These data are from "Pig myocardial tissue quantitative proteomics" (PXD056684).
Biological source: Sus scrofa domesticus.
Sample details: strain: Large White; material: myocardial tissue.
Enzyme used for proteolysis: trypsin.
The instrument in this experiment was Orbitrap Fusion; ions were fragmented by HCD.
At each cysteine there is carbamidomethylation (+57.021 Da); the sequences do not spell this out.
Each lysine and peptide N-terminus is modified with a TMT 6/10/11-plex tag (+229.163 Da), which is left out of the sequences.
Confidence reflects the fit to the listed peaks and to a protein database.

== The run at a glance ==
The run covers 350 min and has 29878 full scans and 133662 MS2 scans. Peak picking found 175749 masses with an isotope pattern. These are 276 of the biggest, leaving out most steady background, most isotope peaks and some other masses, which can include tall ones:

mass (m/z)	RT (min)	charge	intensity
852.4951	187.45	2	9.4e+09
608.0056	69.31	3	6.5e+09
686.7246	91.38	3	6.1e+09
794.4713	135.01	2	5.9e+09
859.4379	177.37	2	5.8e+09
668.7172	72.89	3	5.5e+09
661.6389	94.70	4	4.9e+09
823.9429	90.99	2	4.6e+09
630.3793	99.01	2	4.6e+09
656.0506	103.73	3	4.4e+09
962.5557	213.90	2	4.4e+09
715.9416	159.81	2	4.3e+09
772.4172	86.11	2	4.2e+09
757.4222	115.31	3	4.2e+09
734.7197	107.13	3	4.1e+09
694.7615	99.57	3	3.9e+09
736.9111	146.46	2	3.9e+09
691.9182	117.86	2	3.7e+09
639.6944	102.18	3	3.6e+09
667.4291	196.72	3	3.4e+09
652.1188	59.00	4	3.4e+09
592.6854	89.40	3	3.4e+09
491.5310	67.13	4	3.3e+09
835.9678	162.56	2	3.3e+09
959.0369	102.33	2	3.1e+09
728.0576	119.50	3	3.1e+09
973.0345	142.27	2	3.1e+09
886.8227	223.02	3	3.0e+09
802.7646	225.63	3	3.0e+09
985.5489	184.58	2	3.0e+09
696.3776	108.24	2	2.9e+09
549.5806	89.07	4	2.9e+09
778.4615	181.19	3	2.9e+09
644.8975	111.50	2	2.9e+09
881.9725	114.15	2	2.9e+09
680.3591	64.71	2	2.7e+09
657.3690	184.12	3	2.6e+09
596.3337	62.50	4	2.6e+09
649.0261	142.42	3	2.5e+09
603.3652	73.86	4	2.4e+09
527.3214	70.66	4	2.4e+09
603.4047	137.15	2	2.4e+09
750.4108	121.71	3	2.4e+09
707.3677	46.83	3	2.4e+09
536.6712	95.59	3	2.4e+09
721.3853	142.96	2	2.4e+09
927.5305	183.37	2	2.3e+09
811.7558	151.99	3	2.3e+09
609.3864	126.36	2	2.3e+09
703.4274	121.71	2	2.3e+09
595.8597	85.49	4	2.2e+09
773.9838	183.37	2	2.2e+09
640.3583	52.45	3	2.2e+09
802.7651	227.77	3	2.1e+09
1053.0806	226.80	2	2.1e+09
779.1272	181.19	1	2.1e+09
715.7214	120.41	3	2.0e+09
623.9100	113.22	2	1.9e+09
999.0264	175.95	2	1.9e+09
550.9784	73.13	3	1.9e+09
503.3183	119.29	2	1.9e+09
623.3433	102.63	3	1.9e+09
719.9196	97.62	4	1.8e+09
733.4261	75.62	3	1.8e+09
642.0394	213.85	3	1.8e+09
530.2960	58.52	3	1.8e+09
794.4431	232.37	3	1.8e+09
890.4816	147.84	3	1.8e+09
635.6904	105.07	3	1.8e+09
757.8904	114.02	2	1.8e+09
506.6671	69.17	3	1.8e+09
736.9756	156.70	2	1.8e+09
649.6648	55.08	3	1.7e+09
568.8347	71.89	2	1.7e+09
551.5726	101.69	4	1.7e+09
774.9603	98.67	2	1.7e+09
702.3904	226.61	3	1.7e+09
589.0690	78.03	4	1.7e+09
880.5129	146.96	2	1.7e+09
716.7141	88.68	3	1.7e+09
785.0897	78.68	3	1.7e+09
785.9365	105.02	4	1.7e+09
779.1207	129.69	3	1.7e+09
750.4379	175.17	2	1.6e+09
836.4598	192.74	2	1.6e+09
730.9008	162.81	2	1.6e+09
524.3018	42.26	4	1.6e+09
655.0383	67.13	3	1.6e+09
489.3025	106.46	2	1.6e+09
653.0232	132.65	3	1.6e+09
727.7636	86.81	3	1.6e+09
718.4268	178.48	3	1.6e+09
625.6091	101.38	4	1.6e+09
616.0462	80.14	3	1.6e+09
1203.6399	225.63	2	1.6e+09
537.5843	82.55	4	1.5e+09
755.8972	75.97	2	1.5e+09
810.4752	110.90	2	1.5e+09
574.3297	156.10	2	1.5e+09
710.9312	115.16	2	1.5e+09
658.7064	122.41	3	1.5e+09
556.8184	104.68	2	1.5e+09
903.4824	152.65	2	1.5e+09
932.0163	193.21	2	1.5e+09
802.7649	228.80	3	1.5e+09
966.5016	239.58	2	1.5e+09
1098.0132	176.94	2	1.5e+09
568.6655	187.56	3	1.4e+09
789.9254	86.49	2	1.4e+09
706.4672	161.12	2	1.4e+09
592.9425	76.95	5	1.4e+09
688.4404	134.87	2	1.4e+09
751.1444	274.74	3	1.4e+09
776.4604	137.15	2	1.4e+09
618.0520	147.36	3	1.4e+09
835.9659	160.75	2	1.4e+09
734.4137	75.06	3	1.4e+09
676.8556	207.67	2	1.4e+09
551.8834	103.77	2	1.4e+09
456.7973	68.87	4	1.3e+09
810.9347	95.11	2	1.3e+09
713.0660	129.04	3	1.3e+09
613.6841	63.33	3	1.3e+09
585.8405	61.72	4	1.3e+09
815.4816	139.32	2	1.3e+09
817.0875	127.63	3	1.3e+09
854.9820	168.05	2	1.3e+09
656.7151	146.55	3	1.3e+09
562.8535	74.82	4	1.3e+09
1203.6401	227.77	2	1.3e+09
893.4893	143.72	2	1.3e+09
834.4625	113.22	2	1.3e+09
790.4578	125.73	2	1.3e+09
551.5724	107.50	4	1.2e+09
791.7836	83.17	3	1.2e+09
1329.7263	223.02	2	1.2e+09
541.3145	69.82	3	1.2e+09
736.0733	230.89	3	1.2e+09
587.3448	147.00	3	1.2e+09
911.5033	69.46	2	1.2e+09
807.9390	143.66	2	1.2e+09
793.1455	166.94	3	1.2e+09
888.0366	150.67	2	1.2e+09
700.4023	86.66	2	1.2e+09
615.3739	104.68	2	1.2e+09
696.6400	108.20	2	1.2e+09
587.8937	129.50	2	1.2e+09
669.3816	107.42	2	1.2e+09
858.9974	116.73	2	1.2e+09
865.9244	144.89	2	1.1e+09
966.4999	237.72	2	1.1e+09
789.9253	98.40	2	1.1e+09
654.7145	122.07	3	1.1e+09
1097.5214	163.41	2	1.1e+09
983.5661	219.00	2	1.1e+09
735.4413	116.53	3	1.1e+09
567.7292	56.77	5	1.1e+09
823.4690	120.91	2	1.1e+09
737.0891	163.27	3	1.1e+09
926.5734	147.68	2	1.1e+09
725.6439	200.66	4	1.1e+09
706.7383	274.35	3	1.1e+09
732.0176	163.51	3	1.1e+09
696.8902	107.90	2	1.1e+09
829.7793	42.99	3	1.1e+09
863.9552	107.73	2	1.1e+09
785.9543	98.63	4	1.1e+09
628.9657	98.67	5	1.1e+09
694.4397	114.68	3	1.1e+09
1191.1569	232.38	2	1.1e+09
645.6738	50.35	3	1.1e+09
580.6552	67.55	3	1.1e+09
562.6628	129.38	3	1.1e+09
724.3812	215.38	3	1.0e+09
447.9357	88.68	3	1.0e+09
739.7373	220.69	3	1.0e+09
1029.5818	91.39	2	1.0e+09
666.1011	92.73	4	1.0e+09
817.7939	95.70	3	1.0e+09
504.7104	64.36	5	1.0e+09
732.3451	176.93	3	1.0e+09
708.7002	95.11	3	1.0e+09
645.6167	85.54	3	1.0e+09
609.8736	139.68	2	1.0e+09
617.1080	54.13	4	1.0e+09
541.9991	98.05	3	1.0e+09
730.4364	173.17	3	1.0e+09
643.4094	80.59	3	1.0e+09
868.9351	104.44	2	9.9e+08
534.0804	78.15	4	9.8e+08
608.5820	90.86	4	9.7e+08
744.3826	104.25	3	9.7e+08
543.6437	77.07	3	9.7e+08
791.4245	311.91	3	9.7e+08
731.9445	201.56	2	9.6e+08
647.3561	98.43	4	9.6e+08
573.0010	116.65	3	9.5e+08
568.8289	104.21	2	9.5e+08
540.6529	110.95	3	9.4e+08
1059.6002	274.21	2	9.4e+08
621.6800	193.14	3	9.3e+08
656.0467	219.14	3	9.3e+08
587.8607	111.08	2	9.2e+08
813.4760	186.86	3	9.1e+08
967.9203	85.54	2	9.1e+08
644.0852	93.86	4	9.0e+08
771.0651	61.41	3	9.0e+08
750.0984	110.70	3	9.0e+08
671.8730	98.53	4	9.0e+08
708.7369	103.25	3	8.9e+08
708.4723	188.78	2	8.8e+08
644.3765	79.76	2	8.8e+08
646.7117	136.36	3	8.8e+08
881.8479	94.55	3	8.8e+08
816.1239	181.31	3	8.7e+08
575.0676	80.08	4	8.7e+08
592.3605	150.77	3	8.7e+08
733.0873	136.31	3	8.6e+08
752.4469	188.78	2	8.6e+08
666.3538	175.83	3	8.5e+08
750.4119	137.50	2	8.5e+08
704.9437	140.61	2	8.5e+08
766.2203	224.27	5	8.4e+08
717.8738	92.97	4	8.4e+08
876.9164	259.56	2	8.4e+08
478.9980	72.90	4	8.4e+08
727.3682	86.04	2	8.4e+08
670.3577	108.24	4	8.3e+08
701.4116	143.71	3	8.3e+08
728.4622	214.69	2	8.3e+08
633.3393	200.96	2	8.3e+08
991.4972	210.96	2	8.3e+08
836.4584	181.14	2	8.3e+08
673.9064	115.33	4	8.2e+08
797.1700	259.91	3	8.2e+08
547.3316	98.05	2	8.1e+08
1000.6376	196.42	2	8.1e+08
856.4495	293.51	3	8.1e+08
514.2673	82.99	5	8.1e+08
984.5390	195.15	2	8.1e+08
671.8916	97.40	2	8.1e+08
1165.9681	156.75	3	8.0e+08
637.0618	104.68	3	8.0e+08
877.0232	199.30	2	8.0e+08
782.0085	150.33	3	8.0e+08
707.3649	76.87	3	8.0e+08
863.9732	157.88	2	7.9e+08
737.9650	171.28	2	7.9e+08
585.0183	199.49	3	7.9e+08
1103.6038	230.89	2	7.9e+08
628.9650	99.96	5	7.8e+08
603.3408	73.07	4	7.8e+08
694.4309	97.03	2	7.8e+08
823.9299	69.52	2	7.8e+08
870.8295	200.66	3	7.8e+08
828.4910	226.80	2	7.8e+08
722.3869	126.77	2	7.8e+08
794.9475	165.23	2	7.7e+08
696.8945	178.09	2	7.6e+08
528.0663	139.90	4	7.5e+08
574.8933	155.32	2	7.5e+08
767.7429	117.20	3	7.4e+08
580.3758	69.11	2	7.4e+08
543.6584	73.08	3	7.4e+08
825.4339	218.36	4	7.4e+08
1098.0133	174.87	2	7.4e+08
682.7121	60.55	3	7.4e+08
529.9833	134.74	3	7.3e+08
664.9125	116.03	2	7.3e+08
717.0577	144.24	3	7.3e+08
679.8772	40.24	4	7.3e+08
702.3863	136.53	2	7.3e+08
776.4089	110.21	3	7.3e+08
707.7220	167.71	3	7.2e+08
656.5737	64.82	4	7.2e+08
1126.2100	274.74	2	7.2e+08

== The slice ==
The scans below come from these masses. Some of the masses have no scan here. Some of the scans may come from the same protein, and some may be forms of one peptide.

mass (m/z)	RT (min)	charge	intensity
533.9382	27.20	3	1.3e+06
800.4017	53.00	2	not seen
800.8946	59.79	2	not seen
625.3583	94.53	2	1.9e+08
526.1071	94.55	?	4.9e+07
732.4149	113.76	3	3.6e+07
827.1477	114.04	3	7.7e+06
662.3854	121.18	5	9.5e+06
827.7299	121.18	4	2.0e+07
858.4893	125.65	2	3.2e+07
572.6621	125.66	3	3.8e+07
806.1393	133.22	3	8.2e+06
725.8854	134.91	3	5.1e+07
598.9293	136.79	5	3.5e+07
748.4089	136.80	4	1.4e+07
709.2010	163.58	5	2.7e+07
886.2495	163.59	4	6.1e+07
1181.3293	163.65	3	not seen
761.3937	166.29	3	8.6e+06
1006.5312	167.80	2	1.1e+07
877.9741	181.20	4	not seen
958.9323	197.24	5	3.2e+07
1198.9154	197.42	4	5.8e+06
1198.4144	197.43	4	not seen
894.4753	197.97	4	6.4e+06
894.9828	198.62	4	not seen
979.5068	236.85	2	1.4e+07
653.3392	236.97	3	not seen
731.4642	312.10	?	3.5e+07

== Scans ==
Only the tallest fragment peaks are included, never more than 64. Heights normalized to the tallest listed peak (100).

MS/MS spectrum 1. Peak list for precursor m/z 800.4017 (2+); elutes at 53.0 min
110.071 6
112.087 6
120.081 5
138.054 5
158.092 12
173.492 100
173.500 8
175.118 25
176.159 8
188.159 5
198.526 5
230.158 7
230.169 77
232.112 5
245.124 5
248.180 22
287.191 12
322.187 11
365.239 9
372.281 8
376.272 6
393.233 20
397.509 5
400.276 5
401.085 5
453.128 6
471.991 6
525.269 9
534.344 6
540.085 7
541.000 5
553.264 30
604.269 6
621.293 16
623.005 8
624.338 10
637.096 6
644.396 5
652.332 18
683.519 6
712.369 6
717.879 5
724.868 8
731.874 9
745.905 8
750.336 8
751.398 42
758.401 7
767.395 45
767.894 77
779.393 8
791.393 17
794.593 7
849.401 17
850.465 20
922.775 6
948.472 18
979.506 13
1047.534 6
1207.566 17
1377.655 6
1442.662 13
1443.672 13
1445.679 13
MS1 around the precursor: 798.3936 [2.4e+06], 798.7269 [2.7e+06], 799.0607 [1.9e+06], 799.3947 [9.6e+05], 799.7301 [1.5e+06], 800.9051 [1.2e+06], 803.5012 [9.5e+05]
Peaks accounted for: 175.118 -> y1 +R; 621.293 -> y6; 750.336 -> y7 +E; 849.401 -> y8 +V; 948.472 -> y9 +V; 1047.534 -> y10 +V; 1207.566 -> y11 +C; 393.233 -> b1 +Y; 553.264 -> b2 +C; 652.332 -> b3 +V; 751.398 -> b4 +V; 850.465 -> b5 +V; 979.506 -> b6 +E; 158.092 -> y1-NH3; 245.124 -> y2-NH3; 604.269 -> y6-NH3; 365.239 -> a1; 525.269 -> a2; 624.338 -> a3; 791.393 -> prec-H2O^2; 112.087 -> imm. R-NH3; 230.169 -> cleaved tag
Top hit: YCVVVENSTGSR (99%)
From: Titin (A0A8D1CN76)

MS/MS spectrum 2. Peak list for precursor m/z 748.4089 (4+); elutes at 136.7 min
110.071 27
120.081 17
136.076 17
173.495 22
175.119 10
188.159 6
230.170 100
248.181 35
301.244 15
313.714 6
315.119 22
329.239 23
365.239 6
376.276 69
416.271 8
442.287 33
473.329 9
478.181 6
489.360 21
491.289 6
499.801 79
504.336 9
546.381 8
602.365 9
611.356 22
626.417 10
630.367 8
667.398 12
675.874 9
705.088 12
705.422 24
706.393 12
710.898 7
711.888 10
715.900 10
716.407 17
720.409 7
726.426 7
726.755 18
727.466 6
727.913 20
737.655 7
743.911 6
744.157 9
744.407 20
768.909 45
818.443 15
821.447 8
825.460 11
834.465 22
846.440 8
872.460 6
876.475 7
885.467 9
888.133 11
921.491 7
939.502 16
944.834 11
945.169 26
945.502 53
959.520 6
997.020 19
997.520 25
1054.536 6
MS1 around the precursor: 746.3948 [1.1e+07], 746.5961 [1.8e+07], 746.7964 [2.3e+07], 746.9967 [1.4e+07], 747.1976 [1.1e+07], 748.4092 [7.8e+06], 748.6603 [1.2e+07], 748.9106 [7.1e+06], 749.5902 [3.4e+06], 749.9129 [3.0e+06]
Peaks accounted for: 376.276 -> y1 +K; 489.360 -> y2 +I; 626.417 -> y3 +H; 313.714 -> y3^2; 727.466 -> y4 +T; 442.287 -> y5^2 +R; 499.801 -> y6^2 +D; 727.913 -> y10^2; 885.467 -> y13^2 +EAD; 888.133 -> y18^3; 329.239 -> b1 +V; 416.271 -> b2 +S; 611.356 -> b6^2; 675.874 -> b7^2 +E; 768.909 -> b9^2 +AD; 818.443 -> b10^2 +V; 939.502 -> b12^2 +LE; 997.020 -> b13^2 +D; 1054.536 -> b14^2 +D; 872.460 -> b18^3; 491.289 -> y6-NH3^2; 301.244 -> a1; 743.911 -> prec-H2O^4; 744.157 -> prec-NH3^4; 110.071 -> imm. H; 120.081 -> imm. F; 230.170 -> cleaved tag; 744.407 -> prec-NH3^4+i; 997.520 -> b13^2+i
Top hit: VSWFKDEADVLEDDRTHIK (99%)
From: Titin (A0A8D1CN76)

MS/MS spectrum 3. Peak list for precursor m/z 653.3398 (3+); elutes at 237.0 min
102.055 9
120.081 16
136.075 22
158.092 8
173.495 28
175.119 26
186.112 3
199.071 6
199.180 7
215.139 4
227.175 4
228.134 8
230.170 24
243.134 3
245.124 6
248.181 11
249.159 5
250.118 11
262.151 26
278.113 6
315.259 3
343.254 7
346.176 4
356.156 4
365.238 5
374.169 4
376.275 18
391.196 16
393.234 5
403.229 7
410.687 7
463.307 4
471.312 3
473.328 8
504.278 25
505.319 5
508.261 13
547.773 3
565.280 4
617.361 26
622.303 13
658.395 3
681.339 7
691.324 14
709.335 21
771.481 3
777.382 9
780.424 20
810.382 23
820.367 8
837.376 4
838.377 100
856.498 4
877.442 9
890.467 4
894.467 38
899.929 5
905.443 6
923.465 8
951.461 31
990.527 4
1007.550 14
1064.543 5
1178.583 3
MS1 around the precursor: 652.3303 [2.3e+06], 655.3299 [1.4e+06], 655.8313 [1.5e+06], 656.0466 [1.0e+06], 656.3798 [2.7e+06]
Peaks accounted for: 175.119 -> y1 +R; 262.151 -> y2 +S; 391.196 -> y3 +E; 504.278 -> y4 +L; 617.361 -> y5 +I; 780.424 -> y6 +Y; 894.467 -> y7 +N; 1007.550 -> y8 +I; 393.234 -> b1 +Y; 508.261 -> b2 +D; 565.280 -> b3 +G; 622.303 -> b4 +G; 709.335 -> b5 +S; 838.377 -> b6 +E; 951.461 -> b7 +I; 1064.543 -> b8 +I; 1178.583 -> b9 +N; 158.092 -> y1-NH3; 245.124 -> y2-NH3; 374.169 -> y3-NH3; 877.442 -> y7-NH3; 990.527 -> y8-NH3; 691.324 -> b5-H2O; 820.367 -> b6-H2O; 365.238 -> a1; 681.339 -> a5; 810.382 -> a6; 923.465 -> a7; 199.180 -> internal II-CO; 215.139 -> internal EI-CO; 227.175 -> internal II; 228.134 -> internal IN; 243.134 -> internal EI; 250.118 -> internal NY-CO; 278.113 -> internal NY; 102.055 -> imm. E; 136.075 -> imm. Y; 230.170 -> cleaved tag
Top hit: YDGGSEIINYILESR (99%)
From: Titin (A0A8D1CN76)

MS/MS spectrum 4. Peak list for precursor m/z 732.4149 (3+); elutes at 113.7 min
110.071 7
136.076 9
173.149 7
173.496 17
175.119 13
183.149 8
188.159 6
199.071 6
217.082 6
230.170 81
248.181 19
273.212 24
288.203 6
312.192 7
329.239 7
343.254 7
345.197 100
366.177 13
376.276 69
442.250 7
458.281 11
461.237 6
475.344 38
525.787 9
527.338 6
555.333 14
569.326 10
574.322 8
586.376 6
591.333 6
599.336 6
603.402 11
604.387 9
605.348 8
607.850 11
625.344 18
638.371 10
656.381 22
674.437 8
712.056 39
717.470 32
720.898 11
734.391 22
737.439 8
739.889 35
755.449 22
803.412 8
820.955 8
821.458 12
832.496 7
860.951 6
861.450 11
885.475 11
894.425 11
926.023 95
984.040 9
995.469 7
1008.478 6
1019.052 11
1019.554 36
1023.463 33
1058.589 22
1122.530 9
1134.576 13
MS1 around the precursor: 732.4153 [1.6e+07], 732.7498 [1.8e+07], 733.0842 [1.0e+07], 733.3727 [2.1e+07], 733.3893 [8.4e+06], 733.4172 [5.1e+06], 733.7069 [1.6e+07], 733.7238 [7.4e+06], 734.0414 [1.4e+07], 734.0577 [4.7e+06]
Peaks accounted for: 376.276 -> y1 +K; 475.344 -> y2 +V; 604.387 -> y3 +E; 717.470 -> y4 +L; 832.496 -> y5 +D; 1058.589 -> y7 +PE; 607.850 -> y8^2 +R; 720.898 -> y10^2 +PE; 820.955 -> y12^2 +TV; 926.023 -> y14^2 +PI; 345.197 -> b1 +D; 442.250 -> b2 +P; 555.333 -> b3 +I; 656.381 -> b4 +T; 755.449 -> b5 +V; 569.326 -> b8^2 +PER; 739.889 -> b11^2 +PED; 860.951 -> b13^2 +LE; 586.376 -> y3-H2O; 599.336 -> y8-NH3^2; 638.371 -> b4-H2O; 737.439 -> b5-H2O; 527.338 -> a3; 312.192 -> internal PIT; 230.170 -> cleaved tag; 821.458 -> y12^2+i; 861.450 -> b13^2+i
Top hit: DPITVPERPEDLEVK (99%)
From: Titin (A0A8D1CN76)
Probable second peptide in the scan: VEFECEVSEEGAQVK [z=3] - 458.281 -> b2; 603.402 -> y3; 605.348 -> b3; 674.437 -> y4; 734.391 -> b4; 894.425 -> b5; 1023.463 -> b6; 1122.530 -> b7

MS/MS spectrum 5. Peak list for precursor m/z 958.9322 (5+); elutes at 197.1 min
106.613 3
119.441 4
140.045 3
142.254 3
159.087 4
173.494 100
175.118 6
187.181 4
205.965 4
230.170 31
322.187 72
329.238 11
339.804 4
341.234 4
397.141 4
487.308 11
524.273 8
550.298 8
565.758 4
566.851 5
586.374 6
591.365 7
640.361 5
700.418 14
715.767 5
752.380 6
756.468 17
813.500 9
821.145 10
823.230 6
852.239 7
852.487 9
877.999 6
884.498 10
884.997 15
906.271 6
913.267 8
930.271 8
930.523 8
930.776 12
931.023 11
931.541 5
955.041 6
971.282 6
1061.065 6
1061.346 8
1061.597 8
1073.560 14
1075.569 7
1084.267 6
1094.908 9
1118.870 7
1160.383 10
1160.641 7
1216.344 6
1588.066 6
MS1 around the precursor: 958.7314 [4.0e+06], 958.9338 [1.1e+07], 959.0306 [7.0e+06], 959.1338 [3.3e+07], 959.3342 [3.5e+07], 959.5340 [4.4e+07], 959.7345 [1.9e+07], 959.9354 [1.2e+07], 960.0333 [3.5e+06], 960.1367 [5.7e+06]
Peaks accounted for: 175.118 -> y1 +R; 322.187 -> y2 +F; 550.298 -> y4 +LD; 1073.560 -> y9; 329.238 -> b1 +V; 487.308 -> b3 +SA; 586.374 -> b4 +V; 700.418 -> b5 +N; 813.500 -> b6 +I; 756.468 -> b11^2; 821.145 -> b17^3; 1216.344 -> b25^3; 524.273 -> internal PPTLD; 230.170 -> cleaved tag
Top hit: VSAVNIVGQGKPSFCTKPITCKDELAPPTLDLDFR (90%)
From: Titin (A0A8D1CN76)

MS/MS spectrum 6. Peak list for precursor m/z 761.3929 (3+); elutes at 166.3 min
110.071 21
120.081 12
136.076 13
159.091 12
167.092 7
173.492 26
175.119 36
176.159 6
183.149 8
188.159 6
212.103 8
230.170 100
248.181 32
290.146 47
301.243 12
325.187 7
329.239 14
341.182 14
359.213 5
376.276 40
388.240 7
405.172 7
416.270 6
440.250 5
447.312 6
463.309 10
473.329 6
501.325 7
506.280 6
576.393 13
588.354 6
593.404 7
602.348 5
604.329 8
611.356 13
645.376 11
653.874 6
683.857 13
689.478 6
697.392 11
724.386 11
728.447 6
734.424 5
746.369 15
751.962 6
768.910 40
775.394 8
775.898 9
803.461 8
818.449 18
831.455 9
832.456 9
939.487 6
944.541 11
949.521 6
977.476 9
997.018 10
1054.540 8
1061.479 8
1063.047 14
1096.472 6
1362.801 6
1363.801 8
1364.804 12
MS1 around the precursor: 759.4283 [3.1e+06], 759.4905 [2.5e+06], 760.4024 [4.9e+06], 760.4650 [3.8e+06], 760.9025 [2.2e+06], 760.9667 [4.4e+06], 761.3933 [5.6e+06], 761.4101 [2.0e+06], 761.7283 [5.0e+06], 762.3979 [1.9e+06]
Against scan 2, this peptide measures about 708.45 Da lighter. Shared peaks include that scan's b1, b2, b6^2, b9^2, b10^2, b13^2 and b14^2.
Peaks accounted for: 175.119 -> y1 +R; 290.146 -> y2 +D; 405.172 -> y3 +D; 746.369 -> y6 +VLE; 1061.479 -> y9 +EAD; 977.476 -> y14^2; 329.239 -> b1 +V; 416.270 -> b2 +S; 602.348 -> b3 +W; 611.356 -> b6^2 +FKD; 768.910 -> b9^2 +EAD; 818.449 -> b10^2 +V; 997.018 -> b13^2 +LED; 1054.540 -> b14^2 +D; 301.243 -> a1; 120.081 -> imm. F; 159.091 -> imm. W; 230.170 -> cleaved tag
Top hit: VSWFKDEADVLEDDR (99%)
From: Titin (A0A8D1CN76)
Probable second peptide in the scan: GTLSGWILSK [z=2] - 376.276 -> y1; 388.240 -> b2; 463.309 -> y2; 501.325 -> b3; 576.393 -> y3; 588.354 -> b4; 645.376 -> b5; 689.478 -> y4; 831.455 -> b6; 944.541 -> b7

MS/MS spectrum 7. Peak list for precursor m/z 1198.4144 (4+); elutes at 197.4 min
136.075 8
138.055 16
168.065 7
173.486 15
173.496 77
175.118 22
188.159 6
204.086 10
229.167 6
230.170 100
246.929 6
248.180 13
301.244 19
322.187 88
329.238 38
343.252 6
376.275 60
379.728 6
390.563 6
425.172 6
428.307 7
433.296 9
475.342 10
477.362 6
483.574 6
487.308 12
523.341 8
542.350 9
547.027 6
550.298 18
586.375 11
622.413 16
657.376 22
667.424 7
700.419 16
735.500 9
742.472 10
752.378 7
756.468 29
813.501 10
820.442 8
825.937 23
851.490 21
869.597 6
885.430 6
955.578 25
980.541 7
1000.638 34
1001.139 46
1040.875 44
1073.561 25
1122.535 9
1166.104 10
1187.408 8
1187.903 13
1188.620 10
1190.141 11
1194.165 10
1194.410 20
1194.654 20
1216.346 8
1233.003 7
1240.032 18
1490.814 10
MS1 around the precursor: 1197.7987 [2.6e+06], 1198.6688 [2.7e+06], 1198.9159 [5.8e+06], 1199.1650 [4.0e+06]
The same neutral mass as scan 5, in a different charge state and at about the same time. The peaks in common include that scan's b5, b6, b11^2, b25^3, y1, y2, y4 and y9.
Peaks accounted for: 175.118 -> y1 +R; 322.187 -> y2 +F; 550.298 -> y4 +LD; 1073.561 -> y9; 329.238 -> b1 +V; 487.308 -> b3 +SA; 586.375 -> b4 +V; 700.419 -> b5 +N; 813.501 -> b6 +I; 756.468 -> b11^2; 1216.346 -> b25^3; 1240.032 -> b26^3 +A; 301.244 -> a1; 1194.165 -> prec-NH3^4; 542.350 -> internal KPS; 230.170 -> cleaved tag; 1194.410 -> prec-NH3^4+i; 1194.654 -> prec-NH3^4+2i
Top hit: VSAVNIVGQGKPSFCTKPITCKDELAPPTLDLDFR (90%)
From: Titin (A0A8D1CN76)

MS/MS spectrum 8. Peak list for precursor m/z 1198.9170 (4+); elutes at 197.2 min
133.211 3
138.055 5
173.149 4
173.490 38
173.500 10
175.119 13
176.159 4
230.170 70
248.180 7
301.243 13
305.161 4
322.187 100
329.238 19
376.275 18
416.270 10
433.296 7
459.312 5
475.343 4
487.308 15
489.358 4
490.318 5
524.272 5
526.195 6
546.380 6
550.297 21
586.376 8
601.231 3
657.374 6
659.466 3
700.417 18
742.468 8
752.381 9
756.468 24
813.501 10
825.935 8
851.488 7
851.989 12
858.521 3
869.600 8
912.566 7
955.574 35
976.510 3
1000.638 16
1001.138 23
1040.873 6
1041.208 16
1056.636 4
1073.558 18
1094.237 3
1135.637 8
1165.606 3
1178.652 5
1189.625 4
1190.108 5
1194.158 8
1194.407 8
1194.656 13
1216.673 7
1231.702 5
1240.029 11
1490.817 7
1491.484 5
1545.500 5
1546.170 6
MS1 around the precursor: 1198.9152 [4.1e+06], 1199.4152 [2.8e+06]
Peaks accounted for: 175.119 -> y1 +R; 322.187 -> y2 +F; 550.297 -> y4 +LD; 976.510 -> y8; 1073.558 -> y9 +P; 1165.606 -> y18^2; 329.238 -> b1 +V; 416.270 -> b2 +S; 487.308 -> b3 +A; 586.376 -> b4 +V; 700.417 -> b5 +N; 813.501 -> b6 +I; 912.566 -> b7 +V; 756.468 -> b11^2; 1135.637 -> b23^3; 1178.652 -> b24^3 +E; 1240.029 -> b26^3 +LA; 305.161 -> y2-NH3; 301.243 -> a1; 459.312 -> a3; 1194.158 -> prec-NH3^4; 524.272 -> internal PPTLD; 230.170 -> cleaved tag; 1194.407 -> prec-NH3^4+i; 1194.656 -> prec-NH3^4+2i
Top hit: VSAVNIVGQGKPSFCTKPITCKDELAPPTLDLDFR via the M+2 peak (90%)
From: Titin (A0A8D1CN76)

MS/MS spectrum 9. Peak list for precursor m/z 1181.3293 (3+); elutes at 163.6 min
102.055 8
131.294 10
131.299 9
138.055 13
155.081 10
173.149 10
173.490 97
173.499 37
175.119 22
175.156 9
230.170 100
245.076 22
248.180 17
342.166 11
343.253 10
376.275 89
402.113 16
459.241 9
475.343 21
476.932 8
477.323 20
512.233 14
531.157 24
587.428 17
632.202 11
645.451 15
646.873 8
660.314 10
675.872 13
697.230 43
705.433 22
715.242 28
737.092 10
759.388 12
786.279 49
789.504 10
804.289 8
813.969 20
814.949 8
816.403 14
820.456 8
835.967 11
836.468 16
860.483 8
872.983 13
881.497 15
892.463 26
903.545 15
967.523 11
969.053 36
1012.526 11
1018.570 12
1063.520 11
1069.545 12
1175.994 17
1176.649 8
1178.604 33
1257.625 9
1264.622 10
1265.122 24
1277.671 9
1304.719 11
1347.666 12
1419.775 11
Peaks accounted for: 376.275 -> y1 +K; 477.323 -> y2 +T; 705.433 -> y4 +EV; 820.456 -> y5 +D; 967.523 -> y6 +F; 813.969 -> y13^2; 969.053 -> y16^2 +RPG; 587.428 -> b1 +K; 881.497 -> b11^2; 872.983 -> b11-NH3^2; 102.055 -> imm. E; 230.170 -> cleaved tag
Top hit: KGFCQVNVVDRPGPPVGPVIFDEVTK (90%)
From: Titin (A0A8D1CN76)

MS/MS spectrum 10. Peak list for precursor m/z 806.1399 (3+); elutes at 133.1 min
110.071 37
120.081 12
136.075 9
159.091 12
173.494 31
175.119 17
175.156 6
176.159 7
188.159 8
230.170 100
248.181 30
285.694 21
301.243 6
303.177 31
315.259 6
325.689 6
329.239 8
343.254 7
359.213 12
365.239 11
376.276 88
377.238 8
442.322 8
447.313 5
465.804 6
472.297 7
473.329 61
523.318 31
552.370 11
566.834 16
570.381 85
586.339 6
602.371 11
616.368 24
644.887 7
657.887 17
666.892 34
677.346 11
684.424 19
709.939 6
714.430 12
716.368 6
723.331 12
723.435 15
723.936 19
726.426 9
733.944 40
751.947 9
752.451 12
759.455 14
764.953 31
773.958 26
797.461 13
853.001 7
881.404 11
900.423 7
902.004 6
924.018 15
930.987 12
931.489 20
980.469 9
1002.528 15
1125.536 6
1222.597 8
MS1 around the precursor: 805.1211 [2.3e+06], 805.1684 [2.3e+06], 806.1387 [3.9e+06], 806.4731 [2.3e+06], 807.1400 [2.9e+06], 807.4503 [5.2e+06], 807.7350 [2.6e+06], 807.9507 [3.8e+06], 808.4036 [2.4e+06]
Peaks accounted for: 376.276 -> y1 +K; 473.329 -> y2 +P; 570.381 -> y3 +P; 285.694 -> y3^2; 684.424 -> y4 +N; 359.213 -> b1 +E; 472.297 -> b2 +I; 465.804 -> b4^2 +TK; 523.318 -> b5^2 +D; 566.834 -> b6^2 +S; 616.368 -> b7^2 +V; 666.892 -> b8^2 +T; 723.435 -> b9^2 +L; 773.958 -> b10^2 +T; 924.018 -> b12^2 +WN; 552.370 -> y3-H2O; 657.887 -> b8-H2O^2; 714.430 -> b9-H2O^2; 764.953 -> b10-H2O^2; 159.091 -> imm. W; 230.170 -> cleaved tag; 723.936 -> b9^2+i
Top hit: EITKDSVTLTWNPPK (99%)
From: Titin (A0A8D1CN76)

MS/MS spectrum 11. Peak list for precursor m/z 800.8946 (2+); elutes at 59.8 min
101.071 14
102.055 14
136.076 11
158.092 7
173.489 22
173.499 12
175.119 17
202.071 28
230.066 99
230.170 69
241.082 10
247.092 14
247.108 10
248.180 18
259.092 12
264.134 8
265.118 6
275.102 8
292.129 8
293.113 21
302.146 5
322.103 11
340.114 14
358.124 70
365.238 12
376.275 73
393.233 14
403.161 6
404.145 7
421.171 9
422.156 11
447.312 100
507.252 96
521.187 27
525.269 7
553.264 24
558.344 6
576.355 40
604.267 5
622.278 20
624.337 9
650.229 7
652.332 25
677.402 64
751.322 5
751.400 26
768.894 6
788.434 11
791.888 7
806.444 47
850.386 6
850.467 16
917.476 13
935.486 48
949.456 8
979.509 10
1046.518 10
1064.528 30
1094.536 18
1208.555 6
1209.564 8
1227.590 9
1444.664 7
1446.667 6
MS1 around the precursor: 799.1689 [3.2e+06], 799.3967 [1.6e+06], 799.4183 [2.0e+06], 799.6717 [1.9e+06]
Relative to scan 1, the neutral mass is about 0.99 Da heavier. Recurring here: that scan's b1, b2, b3, b4, b5, b6 and y1. Moved by the same mass: scan 1's y6 to 622.278, y7 to 751.322, y8 to 850.386, y9 to 949.456, y11 to 1208.555.
Peaks accounted for: 175.119 -> y1 +R; 507.252 -> y5; 622.278 -> y6 +N[Deamidated]; 751.322 -> y7 +E; 850.386 -> y8 +V; 949.456 -> y9 +V; 1208.555 -> y11 +CV; 393.233 -> b1 +Y; 553.264 -> b2 +C; 652.332 -> b3 +V; 751.400 -> b4 +V; 850.467 -> b5 +V; 979.509 -> b6 +E; 1094.536 -> b7 +N[Deamidated]; 158.092 -> y1-NH3; 302.146 -> y3-NH3; 604.267 -> y6-H2O; 365.238 -> a1; 525.269 -> a2; 624.337 -> a3; 791.888 -> prec-H2O^2; 102.055 -> imm. E; 136.076 -> imm. Y; 230.170 -> cleaved tag; 1209.564 -> y11+i
Top hit: YCVVVEN[Deamidated]STGSR (99%)
From: Titin (A0A8D1CN76)

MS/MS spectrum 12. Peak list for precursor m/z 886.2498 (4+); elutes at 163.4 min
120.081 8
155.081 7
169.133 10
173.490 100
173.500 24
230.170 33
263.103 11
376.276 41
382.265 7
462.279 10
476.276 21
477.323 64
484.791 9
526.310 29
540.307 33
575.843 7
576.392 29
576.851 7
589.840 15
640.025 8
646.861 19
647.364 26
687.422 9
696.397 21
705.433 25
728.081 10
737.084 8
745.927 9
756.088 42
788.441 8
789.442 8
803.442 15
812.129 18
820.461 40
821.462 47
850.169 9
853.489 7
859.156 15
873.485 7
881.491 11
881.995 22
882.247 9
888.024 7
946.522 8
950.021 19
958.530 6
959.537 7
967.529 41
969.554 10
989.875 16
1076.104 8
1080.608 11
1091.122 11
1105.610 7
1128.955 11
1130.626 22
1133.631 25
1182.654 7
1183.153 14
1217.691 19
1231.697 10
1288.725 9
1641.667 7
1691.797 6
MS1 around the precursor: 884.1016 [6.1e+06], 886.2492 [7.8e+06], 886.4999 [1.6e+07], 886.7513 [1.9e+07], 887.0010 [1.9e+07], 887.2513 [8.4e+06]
The same neutral mass as scan 9, in a different charge state and at about the same time. Recurring here: scan 9's b11^2, y1, y2, y4, y5 and y6.
Peaks accounted for: 376.276 -> y1 +K; 477.323 -> y2 +T; 576.392 -> y3 +V; 705.433 -> y4 +E; 820.461 -> y5 +D; 967.529 -> y6 +F; 1080.608 -> y7 +I; 1076.104 -> y18^2; 1182.654 -> y20^2 +NV; 476.276 -> b4^2; 540.307 -> b5^2 +Q; 589.840 -> b6^2 +V; 646.861 -> b7^2 +N; 696.397 -> b8^2 +V; 745.927 -> b9^2 +V; 803.442 -> b10^2 +D; 881.491 -> b11^2 +R; 958.530 -> b13^2 +PG; 737.084 -> b16^3 +PPV; 1133.631 -> b17^2 +G; 756.088 -> b17^3; 788.441 -> b18^3 +P; 1231.697 -> b19^2 +V; 821.462 -> b19^3; 859.156 -> b20^3 +I; 946.522 -> b22^3 +FD; 687.422 -> y4-H2O; 950.021 -> b13-NH3^2; 881.995 -> prec-NH3^4; 155.081 -> internal PG; 263.103 -> internal FD; 120.081 -> imm. F; 230.170 -> cleaved tag; 647.364 -> b7^2+i; 882.247 -> prec-NH3^4+i; 1183.153 -> y20^2+i
Top hit: KGFCQVNVVDRPGPPVGPVIFDEVTK (99%)
From: Titin (A0A8D1CN76)

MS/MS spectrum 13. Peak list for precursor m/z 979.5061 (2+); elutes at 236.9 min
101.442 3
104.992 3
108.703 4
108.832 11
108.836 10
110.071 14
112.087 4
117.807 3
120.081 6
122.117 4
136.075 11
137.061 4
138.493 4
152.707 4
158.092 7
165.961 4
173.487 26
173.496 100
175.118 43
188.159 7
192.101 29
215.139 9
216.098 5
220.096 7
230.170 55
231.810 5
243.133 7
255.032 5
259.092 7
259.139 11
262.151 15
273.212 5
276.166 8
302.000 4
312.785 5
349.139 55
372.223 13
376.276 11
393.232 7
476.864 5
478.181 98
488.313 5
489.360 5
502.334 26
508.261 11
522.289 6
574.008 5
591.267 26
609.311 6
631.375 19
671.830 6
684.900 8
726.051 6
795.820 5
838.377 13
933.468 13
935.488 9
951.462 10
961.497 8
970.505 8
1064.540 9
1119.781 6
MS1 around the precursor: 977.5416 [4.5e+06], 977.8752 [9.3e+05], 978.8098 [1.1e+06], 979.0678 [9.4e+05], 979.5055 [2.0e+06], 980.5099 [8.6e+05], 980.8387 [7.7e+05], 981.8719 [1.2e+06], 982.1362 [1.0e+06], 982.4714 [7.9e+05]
The same neutral mass as scan 3, at another charge and at about the same time. The peaks in common include scan 3's b1, b2, b6, b7, b8, y1 and y2.
Peaks accounted for: 175.118 -> y1 +R; 262.151 -> y2 +S; 393.232 -> b1 +Y; 508.261 -> b2 +D; 838.377 -> b6; 951.462 -> b7 +I; 1064.540 -> b8 +I; 158.092 -> y1-NH3; 970.505 -> prec-H2O^2; 112.087 -> imm. R-NH3; 136.075 -> imm. Y; 230.170 -> cleaved tag
Top hit: YDGGSEIINYILESR (99%)
From: Titin (A0A8D1CN76)

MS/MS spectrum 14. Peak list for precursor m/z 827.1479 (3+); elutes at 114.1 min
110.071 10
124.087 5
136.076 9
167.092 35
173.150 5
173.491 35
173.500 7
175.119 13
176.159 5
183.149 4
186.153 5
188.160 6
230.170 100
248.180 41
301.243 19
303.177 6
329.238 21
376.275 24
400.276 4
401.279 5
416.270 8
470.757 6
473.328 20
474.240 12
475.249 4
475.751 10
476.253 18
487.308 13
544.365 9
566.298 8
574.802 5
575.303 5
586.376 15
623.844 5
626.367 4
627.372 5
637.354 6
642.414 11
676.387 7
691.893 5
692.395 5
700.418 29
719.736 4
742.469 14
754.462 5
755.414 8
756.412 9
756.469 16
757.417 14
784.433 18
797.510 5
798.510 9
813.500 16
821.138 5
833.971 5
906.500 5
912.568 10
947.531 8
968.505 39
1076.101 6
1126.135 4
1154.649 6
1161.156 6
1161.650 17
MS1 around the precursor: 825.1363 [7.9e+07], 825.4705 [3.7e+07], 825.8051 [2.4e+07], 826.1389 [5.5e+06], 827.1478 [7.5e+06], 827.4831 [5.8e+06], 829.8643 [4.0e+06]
Against scan 5, the neutral mass is about 2311.20 Da lighter. Recurring here: scan 5's b1, b3, b4, b5, b6 and b11^2.
Peaks accounted for: 376.275 -> y1 +K; 637.354 -> y3 +CT; 968.505 -> y6 +PSF; 691.893 -> y8^2 +GK; 833.971 -> y11^2 +VGQ; 947.531 -> y13^2 +NI; 1076.101 -> y16^2 +SAV; 329.238 -> b1 +V; 416.270 -> b2 +S; 487.308 -> b3 +A; 586.376 -> b4 +V; 700.418 -> b5 +N; 813.500 -> b6 +I; 912.568 -> b7 +V; 756.469 -> b11^2; 475.751 -> y6-H2O^2; 301.243 -> a1; 821.138 -> prec-H2O^3; 230.170 -> cleaved tag; 692.395 -> y8^2+i
Top hit: VSAVNIVGQGKPSFCTK (99%)
From: Titin (A0A8D1CN76)

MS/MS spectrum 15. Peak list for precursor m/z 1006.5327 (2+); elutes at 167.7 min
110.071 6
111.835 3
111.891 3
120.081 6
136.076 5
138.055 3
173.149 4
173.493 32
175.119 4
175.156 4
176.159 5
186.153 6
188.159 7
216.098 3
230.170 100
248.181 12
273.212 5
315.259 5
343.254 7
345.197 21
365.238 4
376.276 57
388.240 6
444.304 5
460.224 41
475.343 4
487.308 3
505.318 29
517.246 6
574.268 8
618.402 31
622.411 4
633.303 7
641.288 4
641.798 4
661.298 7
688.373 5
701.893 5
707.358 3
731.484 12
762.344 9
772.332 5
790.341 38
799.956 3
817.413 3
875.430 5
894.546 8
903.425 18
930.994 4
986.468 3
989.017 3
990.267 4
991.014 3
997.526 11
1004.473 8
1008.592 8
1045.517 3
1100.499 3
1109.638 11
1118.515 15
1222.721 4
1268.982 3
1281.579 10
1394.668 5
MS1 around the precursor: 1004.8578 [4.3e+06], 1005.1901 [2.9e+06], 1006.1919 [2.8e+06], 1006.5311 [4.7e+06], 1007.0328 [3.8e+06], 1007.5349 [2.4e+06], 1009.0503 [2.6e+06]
Peaks accounted for: 376.276 -> y1 +K; 505.318 -> y2 +E; 618.402 -> y3 +L; 731.484 -> y4 +I; 894.546 -> y5 +Y; 1008.592 -> y6 +N; 1109.638 -> y7 +T; 1222.721 -> y8 +I; 345.197 -> b1 +D; 460.224 -> b2 +D; 517.246 -> b3 +G; 574.268 -> b4 +G; 661.298 -> b5 +S; 790.341 -> b6 +E; 903.425 -> b7 +I; 1004.473 -> b8 +T; 1118.515 -> b9 +N; 1281.579 -> b10 +Y; 1394.668 -> b11 +I; 487.308 -> y2-H2O; 772.332 -> b6-H2O; 986.468 -> b8-H2O; 1100.499 -> b9-H2O; 633.303 -> a5; 762.344 -> a6; 875.430 -> a7; 997.526 -> prec-H2O^2; 216.098 -> internal TN; 136.076 -> imm. Y; 230.170 -> cleaved tag
Top hit: DDGGSEITNYILEK (50%) / DDGGSEITNYIIEK (50%)
These differ only by I and L, which have the same mass.
From: Titin (A0A8D1CN76)

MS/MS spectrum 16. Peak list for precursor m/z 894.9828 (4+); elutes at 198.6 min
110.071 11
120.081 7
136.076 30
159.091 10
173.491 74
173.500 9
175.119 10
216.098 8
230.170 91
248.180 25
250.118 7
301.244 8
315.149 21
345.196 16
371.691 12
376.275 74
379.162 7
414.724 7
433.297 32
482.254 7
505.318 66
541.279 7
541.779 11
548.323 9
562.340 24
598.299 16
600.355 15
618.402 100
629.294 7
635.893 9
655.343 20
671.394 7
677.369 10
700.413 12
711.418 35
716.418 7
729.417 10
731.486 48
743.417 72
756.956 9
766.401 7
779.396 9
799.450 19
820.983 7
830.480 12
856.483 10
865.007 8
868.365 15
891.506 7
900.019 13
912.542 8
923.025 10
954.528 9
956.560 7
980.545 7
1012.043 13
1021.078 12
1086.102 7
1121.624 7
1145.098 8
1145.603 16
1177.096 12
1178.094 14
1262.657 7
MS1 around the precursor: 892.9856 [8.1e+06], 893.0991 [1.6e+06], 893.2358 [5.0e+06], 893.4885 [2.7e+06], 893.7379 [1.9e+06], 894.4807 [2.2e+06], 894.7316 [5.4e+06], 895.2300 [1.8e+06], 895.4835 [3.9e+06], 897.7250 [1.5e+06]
Peaks accounted for: 376.275 -> y1 +K; 505.318 -> y2 +E; 618.402 -> y3 +I; 731.486 -> y4 +I; 345.196 -> b1 +D; 482.254 -> b2 +H; 629.294 -> b3 +M[Oxidation]; 315.149 -> b3^2; 371.691 -> b4^2 +I; 743.417 -> b8^2; 954.528 -> b12^2; 1012.043 -> b13^2 +D; 1177.096 -> b17^2; 216.098 -> internal TN; 379.162 -> internal TNY; 110.071 -> imm. H; 136.076 -> imm. Y; 159.091 -> imm. W; 230.170 -> cleaved tag
Top hit: DHM[Oxidation]IISWKPPLDDGGSEITNYIIEK via the M+2 peak (98%)
From: Titin (A0A8D1CN76)

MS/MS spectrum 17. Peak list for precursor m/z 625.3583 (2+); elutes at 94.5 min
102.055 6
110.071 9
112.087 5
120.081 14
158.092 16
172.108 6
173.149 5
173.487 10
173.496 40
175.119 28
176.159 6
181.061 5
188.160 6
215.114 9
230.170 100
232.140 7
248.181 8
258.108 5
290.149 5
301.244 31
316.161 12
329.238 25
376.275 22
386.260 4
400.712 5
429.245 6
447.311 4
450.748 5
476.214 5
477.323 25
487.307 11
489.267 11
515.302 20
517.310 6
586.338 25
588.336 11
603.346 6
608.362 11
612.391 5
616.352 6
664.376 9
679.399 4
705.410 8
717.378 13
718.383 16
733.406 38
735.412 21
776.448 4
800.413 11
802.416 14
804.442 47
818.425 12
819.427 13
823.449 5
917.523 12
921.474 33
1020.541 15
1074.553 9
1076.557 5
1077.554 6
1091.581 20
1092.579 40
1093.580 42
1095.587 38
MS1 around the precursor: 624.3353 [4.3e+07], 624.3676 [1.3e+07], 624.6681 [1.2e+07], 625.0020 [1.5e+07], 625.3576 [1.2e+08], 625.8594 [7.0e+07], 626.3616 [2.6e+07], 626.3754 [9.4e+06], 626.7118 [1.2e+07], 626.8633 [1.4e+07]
Peaks accounted for: 175.119 -> y1 +R; 232.140 -> y2 +G; 517.310 -> y5 +ALT; 664.376 -> y6 +F; 735.412 -> y7 +A; 921.474 -> y9 +GE; 329.238 -> b1 +V; 386.260 -> b2 +G; 515.302 -> b3 +E; 586.338 -> b4 +A; 733.406 -> b5 +F; 804.442 -> b6 +A; 917.523 -> b7 +L; 158.092 -> y1-NH3; 215.114 -> y2-NH3; 316.161 -> y3-NH3; 429.245 -> y4-NH3; 718.383 -> y7-NH3; 301.244 -> a1; 487.307 -> a3; 705.410 -> a5; 776.448 -> a6; 616.352 -> prec-H2O^2; 258.108 -> internal GEA; 290.149 -> internal AFA; 102.055 -> imm. E; 112.087 -> imm. R-NH3; 120.081 -> imm. F; 230.170 -> cleaved tag
Top hit: VGEAFALTGR (99%)
From: Titin (A0A8D1CN76)

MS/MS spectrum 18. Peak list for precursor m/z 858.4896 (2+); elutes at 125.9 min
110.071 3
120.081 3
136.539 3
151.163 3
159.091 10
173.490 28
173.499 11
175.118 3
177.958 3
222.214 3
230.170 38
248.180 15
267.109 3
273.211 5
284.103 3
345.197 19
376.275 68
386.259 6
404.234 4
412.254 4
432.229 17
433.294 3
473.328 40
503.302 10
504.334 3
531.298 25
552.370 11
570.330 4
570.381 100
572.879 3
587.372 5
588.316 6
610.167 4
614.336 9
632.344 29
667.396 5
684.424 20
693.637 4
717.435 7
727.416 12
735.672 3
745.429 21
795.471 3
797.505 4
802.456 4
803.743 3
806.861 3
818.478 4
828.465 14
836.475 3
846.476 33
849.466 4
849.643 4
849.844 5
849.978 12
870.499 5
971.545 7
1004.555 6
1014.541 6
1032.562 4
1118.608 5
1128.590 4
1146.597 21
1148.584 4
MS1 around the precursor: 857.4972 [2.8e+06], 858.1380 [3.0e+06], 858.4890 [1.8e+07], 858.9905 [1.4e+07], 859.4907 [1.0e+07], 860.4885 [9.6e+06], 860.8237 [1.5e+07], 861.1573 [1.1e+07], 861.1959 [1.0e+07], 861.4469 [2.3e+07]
Compared with scan 10, the neutral mass is about 700.43 Da lighter. The peaks in common include that scan's y1, y2, y3 and y4.
Peaks accounted for: 376.275 -> y1 +K; 473.328 -> y2 +P; 570.381 -> y3 +P; 684.424 -> y4 +N; 870.499 -> y5 +W; 971.545 -> y6 +T; 345.197 -> b1 +D; 432.229 -> b2 +S; 531.298 -> b3 +V; 632.344 -> b4 +T; 745.429 -> b5 +L; 846.476 -> b6 +T; 1032.562 -> b7 +W; 1146.597 -> b8 +N; 552.370 -> y3-H2O; 667.396 -> y4-NH3; 614.336 -> b4-H2O; 727.416 -> b5-H2O; 828.465 -> b6-H2O; 1014.541 -> b7-H2O; 1128.590 -> b8-H2O; 404.234 -> a2; 503.302 -> a3; 717.435 -> a5; 818.478 -> a6; 1004.555 -> a7; 1118.608 -> a8; 849.978 -> prec-NH3^2; 159.091 -> imm. W; 230.170 -> cleaved tag
Top hit: DSVTLTWNPPK (99%)
From: Titin (A0A8D1CN76)

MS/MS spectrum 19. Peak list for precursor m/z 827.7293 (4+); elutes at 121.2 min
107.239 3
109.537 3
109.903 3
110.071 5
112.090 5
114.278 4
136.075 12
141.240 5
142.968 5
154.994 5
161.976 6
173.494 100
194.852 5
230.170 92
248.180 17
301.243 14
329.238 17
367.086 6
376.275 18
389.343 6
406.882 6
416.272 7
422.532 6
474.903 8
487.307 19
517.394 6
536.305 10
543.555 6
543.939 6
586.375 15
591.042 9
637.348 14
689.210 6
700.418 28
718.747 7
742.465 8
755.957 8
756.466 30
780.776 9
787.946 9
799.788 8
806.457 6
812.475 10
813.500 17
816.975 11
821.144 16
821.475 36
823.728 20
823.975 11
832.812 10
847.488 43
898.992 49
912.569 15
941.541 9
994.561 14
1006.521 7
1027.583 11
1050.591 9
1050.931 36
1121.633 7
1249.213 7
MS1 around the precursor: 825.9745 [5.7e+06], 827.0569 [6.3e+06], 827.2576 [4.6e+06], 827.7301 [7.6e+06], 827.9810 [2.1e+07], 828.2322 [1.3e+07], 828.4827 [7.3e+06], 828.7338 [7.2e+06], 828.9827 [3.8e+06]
Against scan 14, the neutral mass is about 828.47 Da heavier. Recurring here: scan 14's b2, b3, b4, b5, b6, b7, b11^2 and y1.
Peaks accounted for: 376.275 -> y1 +K; 536.305 -> y2 +C; 637.348 -> y3 +T; 847.488 -> y5 +PI; 898.992 -> y11^2; 718.747 -> y12^3 +K; 329.238 -> b1 +V; 416.272 -> b2 +S; 487.307 -> b3 +A; 586.375 -> b4 +V; 700.418 -> b5 +N; 813.500 -> b6 +I; 912.569 -> b7 +V; 756.466 -> b11^2; 821.144 -> b17^3; 301.243 -> a1; 230.170 -> cleaved tag; 821.475 -> b17^3+i
Top hit: VSAVNIVGQGKPSFCTKPITCK (99%)
From: Titin (A0A8D1CN76)

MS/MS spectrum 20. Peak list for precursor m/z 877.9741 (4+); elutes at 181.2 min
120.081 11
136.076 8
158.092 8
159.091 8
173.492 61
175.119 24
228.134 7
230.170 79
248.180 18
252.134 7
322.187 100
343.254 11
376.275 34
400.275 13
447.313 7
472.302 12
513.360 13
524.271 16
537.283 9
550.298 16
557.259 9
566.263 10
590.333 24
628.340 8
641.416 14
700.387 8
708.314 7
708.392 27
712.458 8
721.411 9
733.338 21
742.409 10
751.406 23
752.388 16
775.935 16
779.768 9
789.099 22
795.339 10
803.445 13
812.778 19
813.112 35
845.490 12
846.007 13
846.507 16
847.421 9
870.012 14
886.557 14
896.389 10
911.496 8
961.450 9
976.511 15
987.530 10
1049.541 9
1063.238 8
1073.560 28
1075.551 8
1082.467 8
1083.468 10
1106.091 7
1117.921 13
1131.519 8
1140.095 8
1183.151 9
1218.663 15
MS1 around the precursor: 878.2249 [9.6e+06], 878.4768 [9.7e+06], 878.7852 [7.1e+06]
Compared with scan 5, this peptide measures about 1281.76 Da lighter. Recurring here: scan 5's y1, y2, y4 and y9. Moved by the same mass, divided by the ion's charge: scan 5's b25^3 to 789.099 (b14^3 here).
Peaks accounted for: 175.119 -> y1 +R; 322.187 -> y2 +F; 550.298 -> y4 +LD; 976.511 -> y8; 1073.560 -> y9 +P; 537.283 -> y9^2; 590.333 -> b6^2; 708.392 -> b12^3; 751.406 -> b13^3 +E; 1183.151 -> b14^2 +L; 789.099 -> b14^3; 1218.663 -> b15^2 +A; 812.778 -> b15^3; 1063.238 -> b22^3; 158.092 -> y1-NH3; 524.271 -> internal PPTLD; 120.081 -> imm. F; 230.170 -> cleaved tag; 813.112 -> b15^3+i
Top hit: PSFCTKPITCKDELAPPTLDLDFR (90%)
From: Titin (A0A8D1CN76)

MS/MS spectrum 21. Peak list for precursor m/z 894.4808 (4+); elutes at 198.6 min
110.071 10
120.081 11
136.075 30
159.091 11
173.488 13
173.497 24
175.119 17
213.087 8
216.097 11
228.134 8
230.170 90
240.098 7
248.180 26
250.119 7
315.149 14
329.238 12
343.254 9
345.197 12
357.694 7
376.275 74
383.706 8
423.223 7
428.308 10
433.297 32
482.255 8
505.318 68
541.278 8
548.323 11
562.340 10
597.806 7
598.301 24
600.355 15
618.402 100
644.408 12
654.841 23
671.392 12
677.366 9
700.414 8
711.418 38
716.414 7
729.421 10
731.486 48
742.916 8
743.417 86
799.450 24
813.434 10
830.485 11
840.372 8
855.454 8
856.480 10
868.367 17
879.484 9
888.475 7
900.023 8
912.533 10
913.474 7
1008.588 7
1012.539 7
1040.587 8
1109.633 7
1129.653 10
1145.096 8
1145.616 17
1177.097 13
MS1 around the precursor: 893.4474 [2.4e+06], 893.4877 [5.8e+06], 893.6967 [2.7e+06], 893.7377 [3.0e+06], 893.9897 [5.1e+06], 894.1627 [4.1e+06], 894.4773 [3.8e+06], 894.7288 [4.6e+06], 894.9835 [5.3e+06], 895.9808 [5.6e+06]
Peaks accounted for: 376.275 -> y1 +K; 505.318 -> y2 +E; 618.402 -> y3 +I; 731.486 -> y4 +I; 1008.588 -> y6 +NY; 1109.633 -> y7 +T; 345.197 -> b1 +D; 482.255 -> b2 +H; 315.149 -> b3^2 +M[Oxidation]; 855.454 -> b5 +II; 743.417 -> b8^2 +SWK; 1177.097 -> b17^2; 216.097 -> internal TN; 423.223 -> internal PPLD; 110.071 -> imm. H; 136.075 -> imm. Y; 159.091 -> imm. W; 230.170 -> cleaved tag
Top hit: DHM[Oxidation]IISWKPPLDDGGSEITNYIIEK (99%)
From: Titin (A0A8D1CN76)

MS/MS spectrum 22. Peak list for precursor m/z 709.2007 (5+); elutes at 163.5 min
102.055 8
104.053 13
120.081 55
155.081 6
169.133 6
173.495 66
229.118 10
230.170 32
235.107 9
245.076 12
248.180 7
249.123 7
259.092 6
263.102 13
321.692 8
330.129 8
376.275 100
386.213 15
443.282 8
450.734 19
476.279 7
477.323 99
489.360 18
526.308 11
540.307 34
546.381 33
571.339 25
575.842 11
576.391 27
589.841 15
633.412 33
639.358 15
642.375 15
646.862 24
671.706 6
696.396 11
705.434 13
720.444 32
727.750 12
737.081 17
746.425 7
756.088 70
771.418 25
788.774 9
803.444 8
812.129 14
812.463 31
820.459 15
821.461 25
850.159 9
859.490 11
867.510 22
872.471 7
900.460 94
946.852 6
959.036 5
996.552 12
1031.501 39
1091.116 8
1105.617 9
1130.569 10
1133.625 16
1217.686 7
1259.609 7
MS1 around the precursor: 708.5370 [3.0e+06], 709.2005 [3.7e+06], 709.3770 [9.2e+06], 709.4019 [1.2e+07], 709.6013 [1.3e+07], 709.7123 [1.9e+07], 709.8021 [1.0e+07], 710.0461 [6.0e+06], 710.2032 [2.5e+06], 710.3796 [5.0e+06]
The same neutral mass as scan 9, in a different charge state and at about the same time. The peaks in common include scan 9's y1, y2, y4 and y5.
Peaks accounted for: 376.275 -> y1 +K; 477.323 -> y2 +T; 576.391 -> y3 +V; 705.434 -> y4 +E; 820.459 -> y5 +D; 788.774 -> y20^3; 476.279 -> b4^2; 540.307 -> b5^2 +Q; 589.841 -> b6^2 +V; 646.862 -> b7^2 +N; 696.396 -> b8^2 +V; 803.444 -> b10^2 +VD; 639.358 -> b13^3 +RPG; 671.706 -> b14^3 +P; 737.081 -> b16^3 +PV; 1133.625 -> b17^2 +G; 756.088 -> b17^3; 821.461 -> b19^3 +PV; 155.081 -> internal PG; 229.118 -> internal EV; 235.107 -> internal FD-CO; 245.076 -> internal DE; 263.102 -> internal FD; 102.055 -> imm. E; 120.081 -> imm. F; 230.170 -> cleaved tag
Top hit: KGFCQVNVVDRPGPPVGPVIFDEVTK (99%)
From: Titin (A0A8D1CN76)
Probable second peptide in the scan: NVQAEEMVEFSSGLK [z=3] - 443.282 -> b2; 489.360 -> y2; 546.381 -> y3; 571.339 -> b3; 633.412 -> y4; 642.375 -> b4; 720.444 -> y5; 771.418 -> b5; 867.510 -> y6; 900.460 -> b6; 996.552 -> y7; 1031.501 -> b7; 1130.569 -> b8; 1259.609 -> b9

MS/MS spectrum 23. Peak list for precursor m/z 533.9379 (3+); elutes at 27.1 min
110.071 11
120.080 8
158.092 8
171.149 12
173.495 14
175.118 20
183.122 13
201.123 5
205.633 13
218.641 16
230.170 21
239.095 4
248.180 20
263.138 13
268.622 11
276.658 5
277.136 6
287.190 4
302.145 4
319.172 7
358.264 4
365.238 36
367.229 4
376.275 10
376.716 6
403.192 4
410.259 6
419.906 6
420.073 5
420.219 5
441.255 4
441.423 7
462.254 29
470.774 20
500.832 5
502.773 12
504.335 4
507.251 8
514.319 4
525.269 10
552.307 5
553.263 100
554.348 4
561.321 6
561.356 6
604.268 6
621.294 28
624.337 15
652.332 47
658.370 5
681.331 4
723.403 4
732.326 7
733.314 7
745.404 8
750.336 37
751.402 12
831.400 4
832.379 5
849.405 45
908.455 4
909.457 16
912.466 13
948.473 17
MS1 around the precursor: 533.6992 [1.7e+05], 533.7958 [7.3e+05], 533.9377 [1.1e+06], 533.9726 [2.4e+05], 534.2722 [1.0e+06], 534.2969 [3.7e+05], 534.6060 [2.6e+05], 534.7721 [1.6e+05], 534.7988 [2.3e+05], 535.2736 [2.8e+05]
Same neutral mass as scan 1, in a different charge state, but 26 min earlier. Shared peaks include that scan's b2, b3, b4, y1, y6, y7, y8 and y9.
Peaks accounted for: 175.118 -> y1 +R; 319.172 -> y3 +GS; 420.219 -> y4 +T; 507.251 -> y5 +S; 621.294 -> y6 +N; 750.336 -> y7 +E; 849.405 -> y8 +V; 948.473 -> y9 +V; 553.263 -> b2 +YC; 652.332 -> b3 +V; 751.402 -> b4 +V; 158.092 -> y1-NH3; 302.145 -> y3-NH3; 403.192 -> y4-NH3; 604.268 -> y6-NH3; 732.326 -> y7-H2O; 733.314 -> y7-NH3; 831.400 -> y8-H2O; 832.379 -> y8-NH3; 365.238 -> a1; 525.269 -> a2; 624.337 -> a3; 723.403 -> a4; 230.170 -> cleaved tag
Top hit: YCVVVENSTGSR (99%)
From: Titin (A0A8D1CN76)

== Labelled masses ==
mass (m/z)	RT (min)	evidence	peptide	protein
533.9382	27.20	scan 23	YCVVVENSTGSR	Titin (A0A8D1CN76)
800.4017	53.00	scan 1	YCVVVENSTGSR	Titin (A0A8D1CN76)
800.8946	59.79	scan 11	YCVVVEN[Deamidated]STGSR	Titin (A0A8D1CN76)
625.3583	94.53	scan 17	VGEAFALTGR	Titin (A0A8D1CN76)
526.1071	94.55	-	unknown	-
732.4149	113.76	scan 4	DPITVPERPEDLEVK	Titin (A0A8D1CN76)
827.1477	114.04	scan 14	VSAVNIVGQGKPSFCTK	Titin (A0A8D1CN76)
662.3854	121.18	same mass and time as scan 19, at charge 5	VSAVNIVGQGKPSFCTKPITCK	Titin (A0A8D1CN76)
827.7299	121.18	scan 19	VSAVNIVGQGKPSFCTKPITCK	Titin (A0A8D1CN76)
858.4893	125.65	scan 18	DSVTLTWNPPK	Titin (A0A8D1CN76)
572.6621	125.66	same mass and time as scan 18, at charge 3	DSVTLTWNPPK	Titin (A0A8D1CN76)
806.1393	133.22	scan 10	EITKDSVTLTWNPPK	Titin (A0A8D1CN76)
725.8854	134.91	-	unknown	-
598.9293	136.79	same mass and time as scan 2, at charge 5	VSWFKDEADVLEDDRTHIK	Titin (A0A8D1CN76)
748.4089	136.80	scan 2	VSWFKDEADVLEDDRTHIK	Titin (A0A8D1CN76)
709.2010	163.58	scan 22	KGFCQVNVVDRPGPPVGPVIFDEVTK	Titin (A0A8D1CN76)
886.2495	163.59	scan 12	KGFCQVNVVDRPGPPVGPVIFDEVTK	Titin (A0A8D1CN76)
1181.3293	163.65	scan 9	KGFCQVNVVDRPGPPVGPVIFDEVTK	Titin (A0A8D1CN76)
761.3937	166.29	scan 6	VSWFKDEADVLEDDR	Titin (A0A8D1CN76)
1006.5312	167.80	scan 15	DDGGSEITNYILEK (I or L uncertain)	Titin (A0A8D1CN76)
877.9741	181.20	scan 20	PSFCTKPITCKDELAPPTLDLDFR	Titin (A0A8D1CN76)
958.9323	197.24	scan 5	VSAVNIVGQGKPSFCTKPITCKDELAPPTLDLDFR	Titin (A0A8D1CN76)
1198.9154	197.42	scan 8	VSAVNIVGQGKPSFCTKPITCKDELAPPTLDLDFR via the M+2 peak	Titin (A0A8D1CN76)
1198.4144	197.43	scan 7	VSAVNIVGQGKPSFCTKPITCKDELAPPTLDLDFR	Titin (A0A8D1CN76)
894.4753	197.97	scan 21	DHM[Oxidation]IISWKPPLDDGGSEITNYIIEK	Titin (A0A8D1CN76)
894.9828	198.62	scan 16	DHM[Oxidation]IISWKPPLDDGGSEITNYIIEK via the M+2 peak	Titin (A0A8D1CN76)
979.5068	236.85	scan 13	YDGGSEIINYILESR	Titin (A0A8D1CN76)
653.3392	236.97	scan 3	YDGGSEIINYILESR	Titin (A0A8D1CN76)
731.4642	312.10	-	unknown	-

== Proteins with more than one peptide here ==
- Scans 1, 2, 3, 4, 5, 6, 7, 8, 9, 10, 11, 12, 13, 14, 15, 16, 17, 18, 19, 20, 21, 22 and 23: 15 peptides of Titin (A0A8D1CN76). These scans cover residues 10309-10353, 10388-10422, 10429-10438, 10447-10465 and 10486-10548 of its 27023 residues.